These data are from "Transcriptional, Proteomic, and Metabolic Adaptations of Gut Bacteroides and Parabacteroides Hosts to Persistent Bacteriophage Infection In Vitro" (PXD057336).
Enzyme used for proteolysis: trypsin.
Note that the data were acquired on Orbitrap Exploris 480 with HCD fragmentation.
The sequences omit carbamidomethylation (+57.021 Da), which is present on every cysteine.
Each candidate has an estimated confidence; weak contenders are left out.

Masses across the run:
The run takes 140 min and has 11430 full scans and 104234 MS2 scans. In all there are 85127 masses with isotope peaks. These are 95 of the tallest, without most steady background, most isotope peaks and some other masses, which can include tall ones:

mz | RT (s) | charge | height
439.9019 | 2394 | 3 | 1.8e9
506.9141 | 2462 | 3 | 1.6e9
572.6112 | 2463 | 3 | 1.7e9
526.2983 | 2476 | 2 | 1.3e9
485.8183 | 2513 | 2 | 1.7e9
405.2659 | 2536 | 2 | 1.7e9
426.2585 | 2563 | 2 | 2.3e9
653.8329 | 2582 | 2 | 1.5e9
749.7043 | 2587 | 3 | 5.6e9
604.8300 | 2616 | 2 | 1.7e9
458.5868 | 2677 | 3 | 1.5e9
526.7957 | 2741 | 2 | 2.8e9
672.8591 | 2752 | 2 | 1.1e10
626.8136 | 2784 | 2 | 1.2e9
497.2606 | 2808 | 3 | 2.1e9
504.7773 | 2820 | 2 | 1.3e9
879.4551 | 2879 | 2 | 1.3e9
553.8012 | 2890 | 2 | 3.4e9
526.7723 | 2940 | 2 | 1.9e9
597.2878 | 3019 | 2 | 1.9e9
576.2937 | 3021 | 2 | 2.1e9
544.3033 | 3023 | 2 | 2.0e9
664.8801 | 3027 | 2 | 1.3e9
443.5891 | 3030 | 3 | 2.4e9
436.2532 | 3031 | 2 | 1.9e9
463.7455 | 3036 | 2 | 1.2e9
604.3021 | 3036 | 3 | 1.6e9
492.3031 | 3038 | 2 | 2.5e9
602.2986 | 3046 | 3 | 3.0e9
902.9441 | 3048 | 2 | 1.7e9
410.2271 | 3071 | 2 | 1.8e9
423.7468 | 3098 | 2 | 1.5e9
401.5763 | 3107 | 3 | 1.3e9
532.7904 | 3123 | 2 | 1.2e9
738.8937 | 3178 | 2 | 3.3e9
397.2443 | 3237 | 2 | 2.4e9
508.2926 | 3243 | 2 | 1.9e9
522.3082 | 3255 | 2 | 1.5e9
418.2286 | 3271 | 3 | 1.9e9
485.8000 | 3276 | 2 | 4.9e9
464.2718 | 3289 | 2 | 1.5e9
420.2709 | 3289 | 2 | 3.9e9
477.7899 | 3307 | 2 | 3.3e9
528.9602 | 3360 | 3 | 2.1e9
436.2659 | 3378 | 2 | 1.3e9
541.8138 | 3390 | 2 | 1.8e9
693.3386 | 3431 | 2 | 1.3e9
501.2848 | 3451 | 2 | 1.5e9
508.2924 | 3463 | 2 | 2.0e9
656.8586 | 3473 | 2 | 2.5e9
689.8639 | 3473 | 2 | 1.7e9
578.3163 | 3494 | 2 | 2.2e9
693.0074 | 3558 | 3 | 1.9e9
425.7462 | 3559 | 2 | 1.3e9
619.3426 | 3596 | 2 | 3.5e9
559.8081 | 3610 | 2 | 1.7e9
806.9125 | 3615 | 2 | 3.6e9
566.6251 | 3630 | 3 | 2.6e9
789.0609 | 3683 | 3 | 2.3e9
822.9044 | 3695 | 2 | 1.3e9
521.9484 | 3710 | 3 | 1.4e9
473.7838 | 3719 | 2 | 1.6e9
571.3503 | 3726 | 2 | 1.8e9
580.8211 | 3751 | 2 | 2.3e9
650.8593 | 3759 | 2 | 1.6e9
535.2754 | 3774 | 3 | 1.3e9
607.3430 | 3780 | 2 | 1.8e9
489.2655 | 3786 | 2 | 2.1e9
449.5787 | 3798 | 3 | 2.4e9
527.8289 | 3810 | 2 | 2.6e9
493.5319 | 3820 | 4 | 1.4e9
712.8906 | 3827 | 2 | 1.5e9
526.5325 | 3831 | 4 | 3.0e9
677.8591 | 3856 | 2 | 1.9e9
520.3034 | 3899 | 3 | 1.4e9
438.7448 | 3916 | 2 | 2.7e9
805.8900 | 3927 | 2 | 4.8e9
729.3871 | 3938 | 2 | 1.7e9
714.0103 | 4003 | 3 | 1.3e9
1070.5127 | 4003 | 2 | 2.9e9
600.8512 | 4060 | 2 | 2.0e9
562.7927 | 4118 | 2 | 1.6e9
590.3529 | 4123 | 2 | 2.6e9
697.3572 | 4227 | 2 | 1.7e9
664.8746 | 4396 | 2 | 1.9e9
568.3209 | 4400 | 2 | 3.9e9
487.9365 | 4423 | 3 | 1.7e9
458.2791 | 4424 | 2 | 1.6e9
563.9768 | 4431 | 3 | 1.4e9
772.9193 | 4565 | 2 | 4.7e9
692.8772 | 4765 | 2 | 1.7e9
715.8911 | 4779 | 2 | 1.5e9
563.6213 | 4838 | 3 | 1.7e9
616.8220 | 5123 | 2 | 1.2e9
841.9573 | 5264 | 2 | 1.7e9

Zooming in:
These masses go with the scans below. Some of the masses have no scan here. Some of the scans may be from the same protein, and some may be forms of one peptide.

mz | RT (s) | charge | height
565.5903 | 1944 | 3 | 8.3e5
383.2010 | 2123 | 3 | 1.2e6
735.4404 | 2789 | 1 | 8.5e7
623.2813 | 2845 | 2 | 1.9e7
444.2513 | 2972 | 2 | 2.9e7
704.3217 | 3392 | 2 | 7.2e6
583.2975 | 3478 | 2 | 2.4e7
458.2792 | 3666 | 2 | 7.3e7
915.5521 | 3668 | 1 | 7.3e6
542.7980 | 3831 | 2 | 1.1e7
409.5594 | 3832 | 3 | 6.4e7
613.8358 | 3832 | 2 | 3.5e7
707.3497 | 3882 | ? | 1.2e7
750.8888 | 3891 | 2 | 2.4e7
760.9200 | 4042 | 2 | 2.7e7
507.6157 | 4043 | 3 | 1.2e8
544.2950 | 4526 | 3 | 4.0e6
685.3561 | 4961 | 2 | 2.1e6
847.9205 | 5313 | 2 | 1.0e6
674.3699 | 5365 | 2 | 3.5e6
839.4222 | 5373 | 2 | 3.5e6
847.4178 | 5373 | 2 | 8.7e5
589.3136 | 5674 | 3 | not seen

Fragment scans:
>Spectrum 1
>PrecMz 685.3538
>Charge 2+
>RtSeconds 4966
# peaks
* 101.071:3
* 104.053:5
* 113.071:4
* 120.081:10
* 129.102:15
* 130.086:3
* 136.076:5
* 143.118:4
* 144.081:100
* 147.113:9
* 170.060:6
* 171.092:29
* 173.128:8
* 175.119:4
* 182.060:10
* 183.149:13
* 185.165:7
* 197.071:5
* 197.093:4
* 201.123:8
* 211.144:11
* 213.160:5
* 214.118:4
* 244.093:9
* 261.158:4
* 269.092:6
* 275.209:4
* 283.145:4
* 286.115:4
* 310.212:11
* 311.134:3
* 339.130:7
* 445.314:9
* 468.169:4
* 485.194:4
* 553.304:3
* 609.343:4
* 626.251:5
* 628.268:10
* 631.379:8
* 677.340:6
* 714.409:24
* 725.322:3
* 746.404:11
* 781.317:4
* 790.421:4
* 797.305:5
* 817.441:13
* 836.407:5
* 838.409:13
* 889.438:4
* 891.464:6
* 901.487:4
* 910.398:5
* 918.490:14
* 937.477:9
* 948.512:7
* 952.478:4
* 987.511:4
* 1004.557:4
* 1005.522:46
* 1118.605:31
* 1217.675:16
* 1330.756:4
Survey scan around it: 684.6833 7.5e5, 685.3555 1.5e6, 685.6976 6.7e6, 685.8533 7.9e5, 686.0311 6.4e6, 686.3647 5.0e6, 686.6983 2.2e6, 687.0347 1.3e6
Ranking:
- AFM[+15.9949]LTIGNLAM[+15.9949]R (90%)
Source protein: Methylmalonyl-CoA mutase small subunit (mutA, A0A3E4I5M0, Bacteroides intestinalis)
Ions assigned: 175.119: y1 | 677.340: y6 | 790.421: y7 | 891.464: y8 | 1004.557: y9 | 104.053: M immonium | 120.081: F immonium

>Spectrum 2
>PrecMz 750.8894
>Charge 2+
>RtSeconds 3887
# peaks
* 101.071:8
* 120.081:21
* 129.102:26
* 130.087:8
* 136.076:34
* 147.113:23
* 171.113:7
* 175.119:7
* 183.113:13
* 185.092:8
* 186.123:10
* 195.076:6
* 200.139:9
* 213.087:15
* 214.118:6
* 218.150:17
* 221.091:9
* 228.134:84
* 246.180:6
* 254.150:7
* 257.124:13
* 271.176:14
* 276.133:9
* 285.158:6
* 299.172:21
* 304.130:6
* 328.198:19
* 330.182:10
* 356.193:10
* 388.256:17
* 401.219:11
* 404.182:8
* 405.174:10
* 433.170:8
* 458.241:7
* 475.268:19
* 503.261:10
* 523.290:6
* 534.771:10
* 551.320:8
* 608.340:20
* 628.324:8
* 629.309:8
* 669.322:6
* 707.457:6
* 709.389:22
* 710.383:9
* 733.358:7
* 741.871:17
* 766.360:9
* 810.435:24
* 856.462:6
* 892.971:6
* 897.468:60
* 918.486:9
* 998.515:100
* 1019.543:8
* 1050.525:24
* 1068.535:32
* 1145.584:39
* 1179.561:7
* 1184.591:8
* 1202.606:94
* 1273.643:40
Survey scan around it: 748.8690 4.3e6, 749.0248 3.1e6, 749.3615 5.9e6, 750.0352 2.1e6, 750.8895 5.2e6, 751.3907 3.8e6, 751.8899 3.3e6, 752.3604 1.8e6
Ranking:
- AGVAGFTSTTGYGIAK (99%)
Source protein: SusD family protein (BILFYP9_04246, A0A6N2X5C3, Bacteroides intestinalis)
Ions assigned: 147.113: y1 | 218.150: y2 | 388.256: y4 | 551.320: y5 | 608.340: y6 | 709.389: y7 | 810.435: y8 | 897.468: y9 | 998.515: y10 | 1145.584: y11 | 1202.606: y12 | 1273.643: y13 | 228.134: b3 | 299.172: b4 | 356.193: b5 | 503.261: b6 | 129.102: y1-H2O | 130.087: y1-NH3 | 1184.591: y12-H2O | 628.324: y13-H2O++ | 101.071: a2 | 200.139: a3 | 271.176: a4 | 328.198: a5 | 475.268: a6 | 171.113: VA internal | 221.091: GY internal | 276.133: AGF internal | 285.158: GVAG internal | 120.081: F immonium | 136.076: Y immonium

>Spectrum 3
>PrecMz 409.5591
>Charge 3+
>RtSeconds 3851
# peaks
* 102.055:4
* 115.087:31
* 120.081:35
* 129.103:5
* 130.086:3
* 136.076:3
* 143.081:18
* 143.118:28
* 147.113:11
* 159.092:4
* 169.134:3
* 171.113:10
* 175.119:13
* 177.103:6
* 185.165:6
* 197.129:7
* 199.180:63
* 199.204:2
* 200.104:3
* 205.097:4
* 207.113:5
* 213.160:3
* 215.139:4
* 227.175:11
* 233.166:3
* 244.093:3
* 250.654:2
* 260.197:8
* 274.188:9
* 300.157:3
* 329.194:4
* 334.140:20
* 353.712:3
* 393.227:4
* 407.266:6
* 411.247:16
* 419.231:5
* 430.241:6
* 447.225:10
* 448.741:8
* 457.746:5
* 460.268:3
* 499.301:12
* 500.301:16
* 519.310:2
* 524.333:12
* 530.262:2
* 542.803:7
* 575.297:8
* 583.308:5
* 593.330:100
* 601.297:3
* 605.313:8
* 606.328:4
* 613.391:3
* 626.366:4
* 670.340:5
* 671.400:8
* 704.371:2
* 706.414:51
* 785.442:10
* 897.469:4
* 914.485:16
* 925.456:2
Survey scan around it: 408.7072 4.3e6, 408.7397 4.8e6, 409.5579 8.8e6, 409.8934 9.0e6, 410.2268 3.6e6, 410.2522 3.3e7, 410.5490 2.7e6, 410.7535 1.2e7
Ranking:
- AAGIENFIHVR (99%)
Source protein: Methylmalonyl-CoA mutase small subunit (mutA, A0A3E4I5M0, Bacteroides intestinalis)
Ions assigned: 175.119: y1 | 274.188: y2 | 411.247: y3 | 524.333: y4 | 671.400: y5 | 785.442: y6 | 393.227: y6++ | 914.485: y7 | 457.746: y7++ | 542.803: y9++ | 143.081: b2 | 200.104: b3 | 448.741: y7-H2O++ | 115.087: a2 | 300.157: GIE internal | 102.055: E immonium | 120.081: F immonium

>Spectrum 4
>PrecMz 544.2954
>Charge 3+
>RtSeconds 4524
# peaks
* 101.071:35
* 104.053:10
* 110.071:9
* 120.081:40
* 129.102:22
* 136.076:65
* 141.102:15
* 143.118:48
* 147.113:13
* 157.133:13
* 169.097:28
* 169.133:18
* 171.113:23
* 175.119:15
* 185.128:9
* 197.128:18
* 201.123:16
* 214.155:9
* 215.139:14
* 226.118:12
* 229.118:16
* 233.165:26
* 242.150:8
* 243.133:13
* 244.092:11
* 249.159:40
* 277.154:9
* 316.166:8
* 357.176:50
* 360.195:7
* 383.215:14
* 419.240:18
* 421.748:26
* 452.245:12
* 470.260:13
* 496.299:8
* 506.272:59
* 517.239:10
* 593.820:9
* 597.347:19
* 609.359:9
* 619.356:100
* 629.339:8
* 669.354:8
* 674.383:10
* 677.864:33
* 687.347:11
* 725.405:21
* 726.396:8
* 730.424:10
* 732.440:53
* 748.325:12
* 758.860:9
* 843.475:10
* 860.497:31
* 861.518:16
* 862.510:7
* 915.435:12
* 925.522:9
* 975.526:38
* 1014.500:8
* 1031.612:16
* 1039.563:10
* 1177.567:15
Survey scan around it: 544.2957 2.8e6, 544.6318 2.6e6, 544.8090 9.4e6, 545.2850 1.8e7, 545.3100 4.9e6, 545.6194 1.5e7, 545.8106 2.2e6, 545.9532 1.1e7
Ranking:
- LYPAFNSLQTLAHR (99%)
Source protein: Precorrin-6y C5,15-methyltransferase (Decarboxylating) subunit CbiE (cbiE, A0A412Y4J0, Bacteroides intestinalis)
Ions assigned: 175.119: y1 | 383.215: y3 | 496.299: y4 | 597.347: y5 | 725.405: y6 | 925.522: y8 | 1039.563: y9 | 593.820: y10++ | 629.339: y11++ | 677.864: y12++ | 452.245: y12+++ | 277.154: b2 | 669.354: y12-NH3++ | 249.159: a2 | 316.166: PAF internal | 517.239: PAFNS internal | 101.071: Q immonium | 110.071: H immonium | 120.081: F immonium | 136.076: Y immonium
Likely also present: IDQIISPFR (2+), giving 229.118: b2 | 357.176: b3 | 419.240: y3 | 470.260: b4 | 506.272: y4 | 619.356: y5 | 732.440: y6 | 860.497: y7 | 975.526: y8

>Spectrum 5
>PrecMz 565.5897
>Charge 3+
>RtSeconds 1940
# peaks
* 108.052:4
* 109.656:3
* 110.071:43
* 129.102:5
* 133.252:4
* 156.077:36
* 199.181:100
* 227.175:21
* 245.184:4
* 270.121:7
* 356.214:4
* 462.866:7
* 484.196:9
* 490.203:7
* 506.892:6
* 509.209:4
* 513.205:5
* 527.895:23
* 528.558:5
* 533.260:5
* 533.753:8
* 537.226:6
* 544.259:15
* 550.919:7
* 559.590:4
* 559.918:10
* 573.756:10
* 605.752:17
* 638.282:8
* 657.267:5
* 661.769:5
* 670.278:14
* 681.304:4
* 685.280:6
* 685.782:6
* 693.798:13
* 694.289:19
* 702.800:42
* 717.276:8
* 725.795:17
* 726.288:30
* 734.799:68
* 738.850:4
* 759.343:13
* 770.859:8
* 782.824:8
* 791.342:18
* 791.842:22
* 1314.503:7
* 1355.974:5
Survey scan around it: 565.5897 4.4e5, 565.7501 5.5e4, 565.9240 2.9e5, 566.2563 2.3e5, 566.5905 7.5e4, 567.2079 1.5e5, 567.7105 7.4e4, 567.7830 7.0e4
Ranking:
- LIEEHQRM[+15.9949]EENNH (99%)
Source protein: DUF4369 domain-containing protein (DWX27_18740, A0A412P433, Bacteroides intestinalis)
Ions assigned: 156.077: y1 | 270.121: y2 | 513.205: y4 | 537.226: y8++ | 605.752: y9++ | 670.278: y10++ | 734.799: y11++ | 490.203: y11+++ | 791.342: y12++ | 527.895: y12+++ | 227.175: b2 | 356.214: b3 | 573.756: y9-CH4SO++ | 638.282: y10-CH4SO++ | 661.769: y10-NH3++ | 702.800: y11-CH4SO++ | 725.795: y11-H2O++ | 726.288: y11-NH3++ | 759.343: y12-CH4SO++ | 782.824: y12-NH3++ | 199.181: a2 | 544.259: parent-CH4SO+++ | 559.590: parent-H2O+++ | 559.918: parent-NH3+++ | 110.071: H immonium | 791.842: y12++ isotope

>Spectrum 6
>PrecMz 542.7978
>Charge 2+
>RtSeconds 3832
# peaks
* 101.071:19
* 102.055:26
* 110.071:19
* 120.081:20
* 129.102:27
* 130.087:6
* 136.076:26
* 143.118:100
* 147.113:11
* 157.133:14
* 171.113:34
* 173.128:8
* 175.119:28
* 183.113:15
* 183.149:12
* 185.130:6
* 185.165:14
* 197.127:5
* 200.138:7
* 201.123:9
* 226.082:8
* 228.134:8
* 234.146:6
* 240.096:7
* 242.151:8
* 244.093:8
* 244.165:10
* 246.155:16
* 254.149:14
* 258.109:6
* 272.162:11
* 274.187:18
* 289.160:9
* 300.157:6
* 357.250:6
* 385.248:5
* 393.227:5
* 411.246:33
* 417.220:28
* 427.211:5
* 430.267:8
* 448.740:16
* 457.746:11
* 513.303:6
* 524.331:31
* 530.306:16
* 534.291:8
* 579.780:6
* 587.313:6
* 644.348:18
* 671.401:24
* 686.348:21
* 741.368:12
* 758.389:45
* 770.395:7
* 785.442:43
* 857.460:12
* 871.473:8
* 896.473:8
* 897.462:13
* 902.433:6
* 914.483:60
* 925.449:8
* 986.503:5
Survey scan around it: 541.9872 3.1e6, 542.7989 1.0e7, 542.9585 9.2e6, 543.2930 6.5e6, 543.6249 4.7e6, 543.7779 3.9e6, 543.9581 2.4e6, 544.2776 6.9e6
Compared with scan 3, the neutral mass is about 142.07 Da lighter. The two peak together, so the shorter may have broken off the longer in the ion source. Shared peaks include that scan's y2, y3, y4, y5, y6, y6++, y7 and y7++.
Ranking:
- GIENFIHVR (99%)
Source protein: Methylmalonyl-CoA mutase small subunit (mutA, A0A3E4I5M0, Bacteroides intestinalis)
Ions assigned: 175.119: y1 | 274.187: y2 | 411.246: y3 | 524.331: y4 | 671.401: y5 | 785.442: y6 | 393.227: y6++ | 914.483: y7 | 457.746: y7++ | 171.113: b2 | 300.157: b3 | 896.473: y7-H2O | 897.462: y7-NH3 | 448.740: y7-H2O++ | 143.118: a2 | 272.162: a3 | 534.291: parent-NH3++ | 226.082: EN-H2O internal | 244.093: EN internal | 102.055: E immonium | 110.071: H immonium | 120.081: F immonium

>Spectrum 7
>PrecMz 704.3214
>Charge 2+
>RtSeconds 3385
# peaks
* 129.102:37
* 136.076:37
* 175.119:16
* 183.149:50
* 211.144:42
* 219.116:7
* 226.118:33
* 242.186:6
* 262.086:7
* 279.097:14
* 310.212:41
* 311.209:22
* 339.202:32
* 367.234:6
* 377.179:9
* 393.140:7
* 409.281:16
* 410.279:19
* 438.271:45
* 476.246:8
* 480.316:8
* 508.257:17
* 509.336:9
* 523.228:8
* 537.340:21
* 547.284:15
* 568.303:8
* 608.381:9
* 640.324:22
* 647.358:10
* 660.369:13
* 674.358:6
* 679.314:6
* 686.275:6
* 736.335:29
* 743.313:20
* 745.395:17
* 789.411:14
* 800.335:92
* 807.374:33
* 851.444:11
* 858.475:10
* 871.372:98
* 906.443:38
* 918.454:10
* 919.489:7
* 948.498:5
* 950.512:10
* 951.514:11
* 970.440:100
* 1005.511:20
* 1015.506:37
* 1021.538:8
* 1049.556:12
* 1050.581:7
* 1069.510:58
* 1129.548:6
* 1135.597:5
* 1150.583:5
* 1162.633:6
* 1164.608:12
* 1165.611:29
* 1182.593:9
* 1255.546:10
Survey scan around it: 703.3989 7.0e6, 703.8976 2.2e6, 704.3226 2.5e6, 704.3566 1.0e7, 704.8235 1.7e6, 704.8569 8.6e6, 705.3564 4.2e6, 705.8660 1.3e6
Ranking:
- YDNPEELAVSDR (99%)
Source protein: SusD family protein (BILFYP9_04246, A0A6N2X5C3, Bacteroides intestinalis)
Ions assigned: 175.119: y1 | 377.179: y3 | 476.246: y4 | 547.284: y5 | 660.369: y6 | 789.411: y7 | 918.454: y8 | 1015.506: y9 | 508.257: y9++ | 1129.548: y10 | 279.097: b2 | 393.140: b3 | 136.076: Y immonium
Likely also present: GAPIVVAGGYGM[+15.9949]GSR (2+), giving 226.118: b3 | 339.202: b4 | 438.271: b5 | 523.228: y5 | 537.340: b6 | 608.381: b7 | 743.313: y7 | 800.335: y8 | 871.372: y9 | 970.440: y10 | 1069.510: y11 | 1182.593: y12

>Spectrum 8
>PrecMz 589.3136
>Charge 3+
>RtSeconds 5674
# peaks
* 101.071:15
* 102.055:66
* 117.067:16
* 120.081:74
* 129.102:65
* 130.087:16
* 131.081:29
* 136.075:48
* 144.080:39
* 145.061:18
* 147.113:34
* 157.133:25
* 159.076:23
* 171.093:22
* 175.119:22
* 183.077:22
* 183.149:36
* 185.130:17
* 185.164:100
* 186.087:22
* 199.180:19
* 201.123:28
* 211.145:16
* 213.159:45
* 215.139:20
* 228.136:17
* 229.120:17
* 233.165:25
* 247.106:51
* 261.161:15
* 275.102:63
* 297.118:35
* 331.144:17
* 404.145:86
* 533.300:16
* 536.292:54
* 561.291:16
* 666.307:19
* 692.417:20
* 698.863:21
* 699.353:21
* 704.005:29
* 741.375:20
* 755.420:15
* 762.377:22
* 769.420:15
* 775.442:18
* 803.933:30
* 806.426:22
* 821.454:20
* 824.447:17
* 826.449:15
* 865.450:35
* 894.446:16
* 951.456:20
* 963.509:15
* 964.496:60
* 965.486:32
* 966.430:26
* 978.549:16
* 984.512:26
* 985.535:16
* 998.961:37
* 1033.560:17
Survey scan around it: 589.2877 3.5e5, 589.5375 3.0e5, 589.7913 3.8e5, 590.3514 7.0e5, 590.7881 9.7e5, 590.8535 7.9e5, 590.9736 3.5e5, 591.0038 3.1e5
Ranking:
- GTPLNNALYEFIEKR at M+1 (80%)
Source protein: DUF4369 domain-containing protein (DWX27_18740, A0A412P433, Bacteroides intestinalis), if the peptide is right
Ions assigned: 175.119: y1 | 692.417: y5 | 821.454: y6 | 984.512: y7 | 698.863: y11++ | 755.420: y12++ | 803.933: y13++ | 536.292: y13+++ | 159.076: b2 | 131.081: a2 | 228.136: a3 | 102.055: E immonium | 120.081: F immonium | 136.075: Y immonium

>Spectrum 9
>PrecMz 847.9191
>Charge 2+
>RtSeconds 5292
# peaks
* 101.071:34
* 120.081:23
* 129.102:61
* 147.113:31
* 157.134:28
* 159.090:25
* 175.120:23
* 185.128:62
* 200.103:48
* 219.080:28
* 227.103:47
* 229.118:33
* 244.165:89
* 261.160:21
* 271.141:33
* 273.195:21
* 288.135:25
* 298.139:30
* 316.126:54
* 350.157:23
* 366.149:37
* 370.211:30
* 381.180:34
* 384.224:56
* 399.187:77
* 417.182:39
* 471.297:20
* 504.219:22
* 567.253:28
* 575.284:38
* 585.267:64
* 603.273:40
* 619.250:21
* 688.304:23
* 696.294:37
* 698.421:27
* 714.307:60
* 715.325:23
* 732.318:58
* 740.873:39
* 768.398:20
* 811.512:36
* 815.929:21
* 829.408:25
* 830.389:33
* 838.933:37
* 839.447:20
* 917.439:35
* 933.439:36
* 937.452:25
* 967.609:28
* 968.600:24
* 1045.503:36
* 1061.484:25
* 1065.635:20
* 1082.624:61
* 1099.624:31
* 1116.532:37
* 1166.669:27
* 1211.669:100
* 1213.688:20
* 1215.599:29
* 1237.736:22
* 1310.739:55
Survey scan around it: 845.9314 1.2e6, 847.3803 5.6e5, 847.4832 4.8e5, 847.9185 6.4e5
Ranking:
- AM[+15.9949]FIVAGAPANMDELK at M+1 (50%)
Source protein: Methylmalonyl-CoA mutase small subunit (mutA, A0A3E4I5M0, Bacteroides intestinalis), if the peptide is right
Ions assigned: 147.113: y1 | 917.439: y8 | 1045.503: y10 | 1116.532: y11 | 1215.599: y12 | 219.080: b2 | 366.149: b3 | 129.102: y1-H2O | 732.318: y6-NH3 | 120.081: F immonium

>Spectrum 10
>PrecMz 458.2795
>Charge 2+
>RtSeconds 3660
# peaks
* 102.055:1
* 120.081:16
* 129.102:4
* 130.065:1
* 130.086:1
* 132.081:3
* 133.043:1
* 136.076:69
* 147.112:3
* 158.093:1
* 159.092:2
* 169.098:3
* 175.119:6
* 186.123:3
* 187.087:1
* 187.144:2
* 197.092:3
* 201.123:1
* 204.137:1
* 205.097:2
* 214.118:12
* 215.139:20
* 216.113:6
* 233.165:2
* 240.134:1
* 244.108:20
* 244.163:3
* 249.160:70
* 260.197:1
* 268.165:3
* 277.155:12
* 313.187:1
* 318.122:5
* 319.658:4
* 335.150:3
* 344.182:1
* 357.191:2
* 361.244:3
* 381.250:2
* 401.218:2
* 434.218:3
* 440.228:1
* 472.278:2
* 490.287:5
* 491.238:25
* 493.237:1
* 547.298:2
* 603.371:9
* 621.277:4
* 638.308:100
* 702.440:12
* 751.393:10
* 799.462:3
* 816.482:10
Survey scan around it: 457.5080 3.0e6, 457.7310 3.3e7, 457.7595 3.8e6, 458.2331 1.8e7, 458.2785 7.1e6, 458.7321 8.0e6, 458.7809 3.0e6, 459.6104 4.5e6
Ranking:
- VNVLETLK (90%)
Source protein: Methylmalonyl-CoA mutase small subunit (mutA, A0A3E4I5M0, Bacteroides intestinalis)
Ions assigned: 147.112: y1 | 260.197: y2 | 361.244: y3 | 490.287: y4 | 603.371: y5 | 702.440: y6 | 816.482: y7 | 214.118: b2 | 313.187: b3 | 129.102: y1-H2O | 130.086: y1-NH3 | 472.278: y4-H2O | 799.462: y7-NH3 | 197.092: b2-NH3 | 186.123: a2 | 102.055: E immonium
Likely also present: YIFGVCR (2+), giving 175.119: y1 | 277.155: b2 | 335.150: y2 | 434.218: y3 | 491.238: y4 | 638.308: y5 | 751.393: y6

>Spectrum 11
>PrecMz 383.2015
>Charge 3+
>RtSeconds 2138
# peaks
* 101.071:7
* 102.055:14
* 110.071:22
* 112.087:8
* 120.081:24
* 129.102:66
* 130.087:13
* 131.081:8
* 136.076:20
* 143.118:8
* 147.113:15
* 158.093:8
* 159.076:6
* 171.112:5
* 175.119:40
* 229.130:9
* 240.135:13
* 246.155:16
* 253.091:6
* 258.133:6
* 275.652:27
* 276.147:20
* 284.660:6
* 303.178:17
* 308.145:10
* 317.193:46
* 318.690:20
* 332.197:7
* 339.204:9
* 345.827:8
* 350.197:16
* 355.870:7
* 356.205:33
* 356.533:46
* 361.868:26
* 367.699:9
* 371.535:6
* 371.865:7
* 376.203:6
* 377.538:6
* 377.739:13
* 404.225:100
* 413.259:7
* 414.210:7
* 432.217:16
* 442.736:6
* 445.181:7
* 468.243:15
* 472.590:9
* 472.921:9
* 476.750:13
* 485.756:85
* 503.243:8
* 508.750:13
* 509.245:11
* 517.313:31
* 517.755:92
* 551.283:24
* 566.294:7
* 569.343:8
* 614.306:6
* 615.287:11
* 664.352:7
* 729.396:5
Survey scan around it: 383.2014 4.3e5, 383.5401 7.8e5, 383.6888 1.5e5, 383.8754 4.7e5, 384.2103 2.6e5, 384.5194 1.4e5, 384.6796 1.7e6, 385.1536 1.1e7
Ranking:
- LGRLEM[+15.9949]EQR (90%)
Source protein: Uncharacterized protein (EAJ06_20375, A0A4Q5H768, Bacteroides intestinalis)
Ions assigned: 175.119: y1 | 303.178: y2 | 432.217: y3 | 517.755: y8++ | 171.112: b2 | 569.343: b5 | 158.093: y1-NH3 | 414.210: y3-H2O | 485.756: y8-CH4SO++ | 508.750: y8-H2O++ | 509.245: y8-NH3++ | 143.118: a2 | 361.868: parent-CH4SO+++ | 101.071: Q immonium | 102.055: E immonium | 112.087: R-NH3 immonium

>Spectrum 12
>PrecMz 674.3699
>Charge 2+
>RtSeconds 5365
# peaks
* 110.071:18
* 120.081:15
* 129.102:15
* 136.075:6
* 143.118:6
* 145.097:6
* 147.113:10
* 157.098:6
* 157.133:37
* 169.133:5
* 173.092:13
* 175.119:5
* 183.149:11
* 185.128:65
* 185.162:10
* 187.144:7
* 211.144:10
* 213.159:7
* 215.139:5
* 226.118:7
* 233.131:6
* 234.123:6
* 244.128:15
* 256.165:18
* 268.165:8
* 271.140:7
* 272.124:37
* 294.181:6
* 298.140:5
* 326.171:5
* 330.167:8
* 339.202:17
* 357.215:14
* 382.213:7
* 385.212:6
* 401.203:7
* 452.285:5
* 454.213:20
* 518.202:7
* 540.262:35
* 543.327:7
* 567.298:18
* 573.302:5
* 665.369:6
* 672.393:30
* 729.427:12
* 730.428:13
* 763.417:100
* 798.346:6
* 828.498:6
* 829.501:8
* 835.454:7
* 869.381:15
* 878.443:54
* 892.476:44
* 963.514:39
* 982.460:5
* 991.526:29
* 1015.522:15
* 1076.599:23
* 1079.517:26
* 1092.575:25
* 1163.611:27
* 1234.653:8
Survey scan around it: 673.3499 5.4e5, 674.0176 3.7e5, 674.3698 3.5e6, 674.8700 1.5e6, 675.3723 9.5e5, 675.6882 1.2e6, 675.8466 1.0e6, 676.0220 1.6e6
Ranking:
- LAATLDPVLCFK (99%)
Source protein: SusD family protein (BILFYP9_04246, A0A6N2X5C3, Bacteroides intestinalis)
Ions assigned: 147.113: y1 | 294.181: y2 | 454.213: y3 | 567.298: y4 | 763.417: y6 | 382.213: y6++ | 878.443: y7 | 991.526: y8 | 1092.575: y9 | 1163.611: y10 | 1234.653: y11 | 185.128: b2 | 256.165: b3 | 357.215: b4 | 129.102: y1-H2O | 573.302: y10-H2O++ | 339.202: b4-H2O | 452.285: b5-H2O | 157.133: a2 | 665.369: parent-H2O++ | 145.097: AT-CO internal | 173.092: AT internal | 187.144: TL-CO internal | 213.159: VL internal | 215.139: TL internal | 226.118: AAT-H2O internal | 244.128: AAT internal | 326.171: LDP internal | 330.167: TLD internal | 401.203: ATLD internal | 120.081: F immonium

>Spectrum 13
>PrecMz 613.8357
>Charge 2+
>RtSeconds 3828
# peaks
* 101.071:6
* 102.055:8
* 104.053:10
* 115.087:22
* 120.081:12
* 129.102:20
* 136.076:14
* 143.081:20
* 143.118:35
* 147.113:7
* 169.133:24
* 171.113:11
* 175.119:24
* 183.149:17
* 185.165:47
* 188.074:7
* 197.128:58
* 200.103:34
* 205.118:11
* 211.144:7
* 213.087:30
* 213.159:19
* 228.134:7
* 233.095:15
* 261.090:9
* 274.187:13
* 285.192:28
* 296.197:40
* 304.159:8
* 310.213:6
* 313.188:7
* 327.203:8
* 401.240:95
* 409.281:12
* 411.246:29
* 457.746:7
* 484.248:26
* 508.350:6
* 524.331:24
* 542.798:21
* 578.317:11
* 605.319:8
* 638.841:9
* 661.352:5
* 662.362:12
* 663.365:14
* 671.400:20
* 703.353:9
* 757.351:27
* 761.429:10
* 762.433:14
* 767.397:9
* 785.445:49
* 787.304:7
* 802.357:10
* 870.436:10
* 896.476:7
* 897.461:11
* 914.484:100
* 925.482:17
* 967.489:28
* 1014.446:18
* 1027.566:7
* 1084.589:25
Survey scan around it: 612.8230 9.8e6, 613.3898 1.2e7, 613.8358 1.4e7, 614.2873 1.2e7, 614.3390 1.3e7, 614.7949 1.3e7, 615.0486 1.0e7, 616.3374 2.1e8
The same neutral mass as scan 3, at another charge and at about the same time. The peaks in common include scan 3's y2, y3, y4, y5, y6, y7, y7++ and y9++.
Ranking:
- AAGIENFIHVR (99%)
Source protein: Methylmalonyl-CoA mutase small subunit (mutA, A0A3E4I5M0, Bacteroides intestinalis)
Ions assigned: 175.119: y1 | 274.187: y2 | 411.246: y3 | 524.331: y4 | 671.400: y5 | 785.445: y6 | 914.484: y7 | 457.746: y7++ | 1027.566: y8 | 1084.589: y9 | 542.798: y9++ | 578.317: y10++ | 143.081: b2 | 200.103: b3 | 313.188: b4 | 896.476: y7-H2O | 897.461: y7-NH3 | 115.087: a2 | 285.192: a4 | 605.319: parent-NH3++ | 102.055: E immonium | 120.081: F immonium

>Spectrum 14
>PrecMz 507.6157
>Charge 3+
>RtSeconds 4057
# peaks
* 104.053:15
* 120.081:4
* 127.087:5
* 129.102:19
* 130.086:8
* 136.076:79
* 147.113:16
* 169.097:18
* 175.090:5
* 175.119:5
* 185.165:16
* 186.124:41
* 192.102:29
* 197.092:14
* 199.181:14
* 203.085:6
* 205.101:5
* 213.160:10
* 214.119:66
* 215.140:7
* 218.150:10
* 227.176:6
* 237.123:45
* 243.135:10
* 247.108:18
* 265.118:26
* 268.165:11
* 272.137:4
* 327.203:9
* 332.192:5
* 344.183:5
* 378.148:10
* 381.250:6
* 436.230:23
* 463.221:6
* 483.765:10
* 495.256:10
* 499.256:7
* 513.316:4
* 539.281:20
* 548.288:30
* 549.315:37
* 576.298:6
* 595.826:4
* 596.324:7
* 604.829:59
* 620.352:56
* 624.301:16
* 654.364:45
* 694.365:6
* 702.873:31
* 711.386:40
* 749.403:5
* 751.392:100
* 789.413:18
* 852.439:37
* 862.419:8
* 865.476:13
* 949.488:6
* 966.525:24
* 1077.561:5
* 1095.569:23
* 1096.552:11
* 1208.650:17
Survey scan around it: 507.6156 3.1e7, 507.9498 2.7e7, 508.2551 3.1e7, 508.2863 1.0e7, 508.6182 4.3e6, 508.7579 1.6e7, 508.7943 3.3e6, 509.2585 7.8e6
Compared with scan 10, the neutral mass is about 605.28 Da heavier. Recurring here: that scan's b2 and y1. Shifted by that mass: that scan's y2 to 865.476 (y7 here), y3 to 966.525 (y8 here), y4 to 1095.569 (y9 here), y5 to 1208.650 (y10 here).
Ranking:
- VNVLETLKEYNAK (99%)
Source protein: Methylmalonyl-CoA mutase small subunit (mutA, A0A3E4I5M0, Bacteroides intestinalis)
Ions assigned: 147.113: y1 | 218.150: y2 | 332.192: y3 | 495.256: y4 | 624.301: y5 | 865.476: y7 | 966.525: y8 | 483.765: y8++ | 1095.569: y9 | 548.288: y9++ | 1208.650: y10 | 604.829: y10++ | 654.364: y11++ | 711.386: y12++ | 214.119: b2 | 129.102: y1-H2O | 130.086: y1-NH3 | 1077.561: y9-H2O | 539.281: y9-H2O++ | 595.826: y10-H2O++ | 702.873: y12-NH3++ | 197.092: b2-NH3 | 186.124: a2 | 185.165: VL-CO internal | 213.160: VL internal | 215.140: TL internal | 243.135: LE internal | 327.203: NVL internal | 344.183: LET internal | 136.076: Y immonium
Likely also present: YTMALFNR (2+), giving 175.119: y1 | 265.118: b2 | 436.230: y3 | 549.315: y4 | 620.352: y5 | 751.392: y6 | 852.439: y7

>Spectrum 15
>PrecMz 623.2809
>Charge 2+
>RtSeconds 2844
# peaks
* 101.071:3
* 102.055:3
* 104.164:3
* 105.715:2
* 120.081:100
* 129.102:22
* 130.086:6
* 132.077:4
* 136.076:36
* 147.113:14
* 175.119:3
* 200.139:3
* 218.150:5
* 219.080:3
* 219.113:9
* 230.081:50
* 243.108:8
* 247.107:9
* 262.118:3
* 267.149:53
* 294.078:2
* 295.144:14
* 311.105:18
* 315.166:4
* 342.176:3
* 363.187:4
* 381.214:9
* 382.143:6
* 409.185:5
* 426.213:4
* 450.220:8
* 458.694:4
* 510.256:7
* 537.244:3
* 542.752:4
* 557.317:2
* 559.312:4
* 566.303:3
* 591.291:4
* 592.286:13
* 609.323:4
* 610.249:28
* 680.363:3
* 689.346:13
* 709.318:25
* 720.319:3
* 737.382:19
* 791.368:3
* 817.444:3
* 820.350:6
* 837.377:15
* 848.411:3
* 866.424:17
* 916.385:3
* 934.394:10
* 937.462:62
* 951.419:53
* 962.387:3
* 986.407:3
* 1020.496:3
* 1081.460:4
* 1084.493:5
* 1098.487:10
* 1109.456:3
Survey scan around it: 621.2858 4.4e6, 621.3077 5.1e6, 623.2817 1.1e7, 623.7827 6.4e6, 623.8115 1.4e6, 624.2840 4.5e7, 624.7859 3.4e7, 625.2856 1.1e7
Ranking:
- FFNMKENCR (45%)
Source protein: Uncharacterized protein (BatF92_34550, A0A1H7VAY6, Bacteroides thetaiotaomicron), if the peptide is right
Ions assigned: 175.119: y1 | 837.377: y6 | 951.419: y7 | 1098.487: y8 | 295.144: b2 | 409.185: b3 | 820.350: y6-NH3 | 934.394: y7-NH3 | 1081.460: y8-NH3 | 267.149: a2 | 102.055: E immonium | 120.081: F immonium

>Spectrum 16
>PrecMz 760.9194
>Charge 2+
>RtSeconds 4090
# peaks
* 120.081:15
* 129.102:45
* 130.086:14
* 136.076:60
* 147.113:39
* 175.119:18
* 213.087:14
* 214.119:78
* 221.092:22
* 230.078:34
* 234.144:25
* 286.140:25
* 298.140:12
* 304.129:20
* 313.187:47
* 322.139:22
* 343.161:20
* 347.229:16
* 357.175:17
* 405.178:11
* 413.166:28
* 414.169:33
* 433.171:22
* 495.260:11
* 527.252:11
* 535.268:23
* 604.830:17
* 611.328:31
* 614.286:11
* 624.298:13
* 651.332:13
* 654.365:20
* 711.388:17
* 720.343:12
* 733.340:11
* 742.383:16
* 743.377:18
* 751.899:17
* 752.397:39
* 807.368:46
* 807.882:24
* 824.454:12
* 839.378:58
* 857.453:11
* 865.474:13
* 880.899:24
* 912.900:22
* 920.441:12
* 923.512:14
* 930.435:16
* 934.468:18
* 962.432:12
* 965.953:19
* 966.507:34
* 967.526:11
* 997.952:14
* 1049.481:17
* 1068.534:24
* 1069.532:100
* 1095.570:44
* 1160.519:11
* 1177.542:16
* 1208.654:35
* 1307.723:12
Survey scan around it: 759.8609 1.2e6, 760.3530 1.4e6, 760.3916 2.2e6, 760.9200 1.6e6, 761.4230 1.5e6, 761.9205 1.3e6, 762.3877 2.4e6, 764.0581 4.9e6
Same neutral mass as scan 14, at another charge. Recurring here: that scan's y4, y5, y7, y9, y10, y10++, y11++ and y12++.
Ranking:
- VNVLETLKEYNAK (99%)
Source protein: Methylmalonyl-CoA mutase small subunit (mutA, A0A3E4I5M0, Bacteroides intestinalis)
Ions assigned: 147.113: y1 | 495.260: y4 | 624.298: y5 | 752.397: y6 | 865.474: y7 | 1095.570: y9 | 1208.654: y10 | 604.830: y10++ | 1307.723: y11 | 654.365: y11++ | 711.388: y12++ | 214.119: b2 | 313.187: b3 | 129.102: y1-H2O | 130.086: y1-NH3 | 136.076: Y immonium

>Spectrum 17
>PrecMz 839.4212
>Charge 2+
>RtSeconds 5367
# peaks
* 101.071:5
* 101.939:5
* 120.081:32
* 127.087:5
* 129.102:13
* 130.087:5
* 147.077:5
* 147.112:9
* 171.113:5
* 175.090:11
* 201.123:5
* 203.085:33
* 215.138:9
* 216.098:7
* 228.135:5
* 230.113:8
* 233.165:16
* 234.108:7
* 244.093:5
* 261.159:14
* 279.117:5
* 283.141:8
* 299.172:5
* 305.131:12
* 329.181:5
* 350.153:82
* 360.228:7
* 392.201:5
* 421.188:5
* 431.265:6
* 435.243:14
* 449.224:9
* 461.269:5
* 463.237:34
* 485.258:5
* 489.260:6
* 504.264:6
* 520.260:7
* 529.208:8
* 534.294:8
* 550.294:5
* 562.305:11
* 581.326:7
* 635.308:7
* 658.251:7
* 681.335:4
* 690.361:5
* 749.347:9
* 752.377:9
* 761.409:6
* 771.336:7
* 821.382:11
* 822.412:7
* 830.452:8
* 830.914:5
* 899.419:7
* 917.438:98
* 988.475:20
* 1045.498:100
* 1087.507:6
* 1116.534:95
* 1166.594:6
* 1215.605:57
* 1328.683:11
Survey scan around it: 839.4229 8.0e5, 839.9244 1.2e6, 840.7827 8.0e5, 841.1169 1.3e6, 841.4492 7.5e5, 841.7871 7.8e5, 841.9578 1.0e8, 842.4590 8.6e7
Ranking:
- AMFIVAGAPANMDELK (99%)
Source protein: Methylmalonyl-CoA mutase small subunit (mutA, A0A3E4I5M0, Bacteroides intestinalis)
Ions assigned: 147.112: y1 | 504.264: y4 | 635.308: y5 | 749.347: y6 | 917.438: y8 | 988.475: y9 | 1045.498: y10 | 1116.534: y11 | 1215.605: y12 | 1328.683: y13 | 203.085: b2 | 350.153: b3 | 463.237: b4 | 562.305: b5 | 690.361: b7 | 761.409: b8 | 129.102: y1-H2O | 130.087: y1-NH3 | 899.419: y8-H2O | 175.090: a2 | 435.243: a4 | 830.914: parent-NH3++ | 171.113: VA internal | 228.135: VAG internal | 233.165: FI-CO internal | 261.159: FI internal | 279.117: MF internal | 283.141: PAN internal | 299.172: VAGA internal | 360.228: FIV internal | 392.201: MFI internal | 431.265: FIVA internal | 529.208: PANMD internal | 658.251: PANMDE internal | 120.081: F immonium

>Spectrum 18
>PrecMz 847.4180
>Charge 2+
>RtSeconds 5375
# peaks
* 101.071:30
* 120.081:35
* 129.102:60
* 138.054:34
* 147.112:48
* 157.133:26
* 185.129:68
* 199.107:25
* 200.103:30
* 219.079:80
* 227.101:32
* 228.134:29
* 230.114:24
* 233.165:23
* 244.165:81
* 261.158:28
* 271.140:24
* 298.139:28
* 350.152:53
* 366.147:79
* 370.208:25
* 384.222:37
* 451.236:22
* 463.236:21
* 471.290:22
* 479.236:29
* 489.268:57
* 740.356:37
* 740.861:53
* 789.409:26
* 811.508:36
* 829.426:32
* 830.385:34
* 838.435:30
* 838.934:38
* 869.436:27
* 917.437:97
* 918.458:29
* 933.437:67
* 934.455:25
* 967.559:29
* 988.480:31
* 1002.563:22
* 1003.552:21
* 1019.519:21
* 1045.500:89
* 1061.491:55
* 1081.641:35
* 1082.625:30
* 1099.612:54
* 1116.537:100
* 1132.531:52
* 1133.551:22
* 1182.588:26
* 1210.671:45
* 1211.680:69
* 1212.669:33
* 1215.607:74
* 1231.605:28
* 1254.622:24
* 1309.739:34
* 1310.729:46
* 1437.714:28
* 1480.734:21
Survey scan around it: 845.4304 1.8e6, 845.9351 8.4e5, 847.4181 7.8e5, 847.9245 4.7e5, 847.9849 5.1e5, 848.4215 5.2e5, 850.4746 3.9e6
Relative to scan 17, this peptide measures about 15.99 Da heavier. Recurring here: scan 17's y1, y8, y9, y10, y11 and y12. Shifted by that mass: that scan's b2 to 219.079, b3 to 366.147, b4 to 479.236.
Ranking:
- AM[+15.9949]FIVAGAPANMDELK (99%)
Source protein: Methylmalonyl-CoA mutase small subunit (mutA, A0A3E4I5M0, Bacteroides intestinalis)
Ions assigned: 147.112: y1 | 917.437: y8 | 988.480: y9 | 1045.500: y10 | 1116.537: y11 | 1215.607: y12 | 219.079: b2 | 366.147: b3 | 479.236: b4 | 129.102: y1-H2O | 451.236: a4 | 200.103: AGA internal | 228.134: VAG internal | 120.081: F immonium

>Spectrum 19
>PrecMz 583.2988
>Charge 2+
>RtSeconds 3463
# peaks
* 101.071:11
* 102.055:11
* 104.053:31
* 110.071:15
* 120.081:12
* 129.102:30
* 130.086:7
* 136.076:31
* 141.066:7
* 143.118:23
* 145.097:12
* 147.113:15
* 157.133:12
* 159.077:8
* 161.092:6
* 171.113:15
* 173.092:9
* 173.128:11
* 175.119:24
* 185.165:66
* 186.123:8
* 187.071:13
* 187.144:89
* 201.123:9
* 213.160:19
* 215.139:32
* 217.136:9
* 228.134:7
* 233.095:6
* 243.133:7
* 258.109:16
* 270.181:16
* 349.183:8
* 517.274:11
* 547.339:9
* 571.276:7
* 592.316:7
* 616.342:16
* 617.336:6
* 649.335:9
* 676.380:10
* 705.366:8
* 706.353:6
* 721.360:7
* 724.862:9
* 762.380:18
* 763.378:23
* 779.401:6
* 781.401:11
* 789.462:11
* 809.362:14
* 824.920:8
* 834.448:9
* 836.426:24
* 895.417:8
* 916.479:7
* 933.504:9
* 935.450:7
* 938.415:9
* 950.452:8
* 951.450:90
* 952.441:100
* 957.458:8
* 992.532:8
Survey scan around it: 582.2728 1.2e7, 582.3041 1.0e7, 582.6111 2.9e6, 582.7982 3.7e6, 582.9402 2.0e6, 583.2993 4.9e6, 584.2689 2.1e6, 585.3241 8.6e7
Ranking:
- TLDGYVINDR (99%)
Source protein: Archaeal ATPase (BILFYP9_03971, A0A6N2WYG1, Bacteroides intestinalis)
Ions assigned: 175.119: y1 | 517.274: y4 | 616.342: y5 | 779.401: y6 | 836.426: y7 | 951.450: y8 | 215.139: b2 | 762.380: y6-NH3 | 187.144: a2 | 136.076: Y immonium

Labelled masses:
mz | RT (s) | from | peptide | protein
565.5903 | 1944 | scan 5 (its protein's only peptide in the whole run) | LIEEHQRM[+15.9949]EENNH | DUF4369 domain-containing protein (A0A412P433) (rests on one peptide)
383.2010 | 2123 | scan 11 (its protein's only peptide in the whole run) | LGRLEM[+15.9949]EQR | Uncharacterized protein (A0A4Q5H768) (rests on one peptide)
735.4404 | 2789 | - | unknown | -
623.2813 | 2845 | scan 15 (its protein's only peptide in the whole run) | FFNMKENCR (only a guess) | Uncharacterized protein (A0A1H7VAY6), if the peptide is right (rests on one peptide)
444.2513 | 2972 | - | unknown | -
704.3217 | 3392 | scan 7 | YDNPEELAVSDR | SusD family protein (A0A6N2X5C3)
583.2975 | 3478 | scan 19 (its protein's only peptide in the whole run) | TLDGYVINDR | Archaeal ATPase (A0A6N2WYG1) (rests on one peptide)
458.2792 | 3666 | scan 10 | VNVLETLK | mutA
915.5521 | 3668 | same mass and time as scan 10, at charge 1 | VNVLETLK | mutA
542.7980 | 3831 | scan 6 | GIENFIHVR | mutA
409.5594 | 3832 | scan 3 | AAGIENFIHVR | mutA
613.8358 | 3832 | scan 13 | AAGIENFIHVR | mutA
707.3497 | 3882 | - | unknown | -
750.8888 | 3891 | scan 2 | AGVAGFTSTTGYGIAK | SusD family protein (A0A6N2X5C3)
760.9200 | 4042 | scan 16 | VNVLETLKEYNAK | mutA
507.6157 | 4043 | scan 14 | VNVLETLKEYNAK | mutA
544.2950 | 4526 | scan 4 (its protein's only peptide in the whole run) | LYPAFNSLQTLAHR | cbiE (rests on one peptide)
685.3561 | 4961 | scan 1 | AFM[+15.9949]LTIGNLAM[+15.9949]R | mutA
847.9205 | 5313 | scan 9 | AM[+15.9949]FIVAGAPANMDELK at M+1 (only a guess) | mutA, if the peptide is right
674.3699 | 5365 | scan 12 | LAATLDPVLCFK | SusD family protein (A0A6N2X5C3)
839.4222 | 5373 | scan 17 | AMFIVAGAPANMDELK | mutA
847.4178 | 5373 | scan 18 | AM[+15.9949]FIVAGAPANMDELK | mutA
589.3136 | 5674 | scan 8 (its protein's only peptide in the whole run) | GTPLNNALYEFIEKR at M+1 (uncertain) | DUF4369 domain-containing protein (A0A412P433), if the peptide is right (rests on one peptide)

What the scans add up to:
- Scans 1, 3, 6, 10, 13, 14, 16, 17 and 18: 6 peptides of Methylmalonyl-CoA mutase small subunit (mutA, A0A3E4I5M0, Bacteroides intestinalis). These scans cover residues 500-511 and 577-616 of its 619 residues. Scan 9 may belong here too.
- Scans 2, 7 and 12: 3 peptides of SusD family protein (BILFYP9_04246, A0A6N2X5C3, Bacteroides intestinalis). These scans cover residues 349-360 and 367-394 of its 565 residues.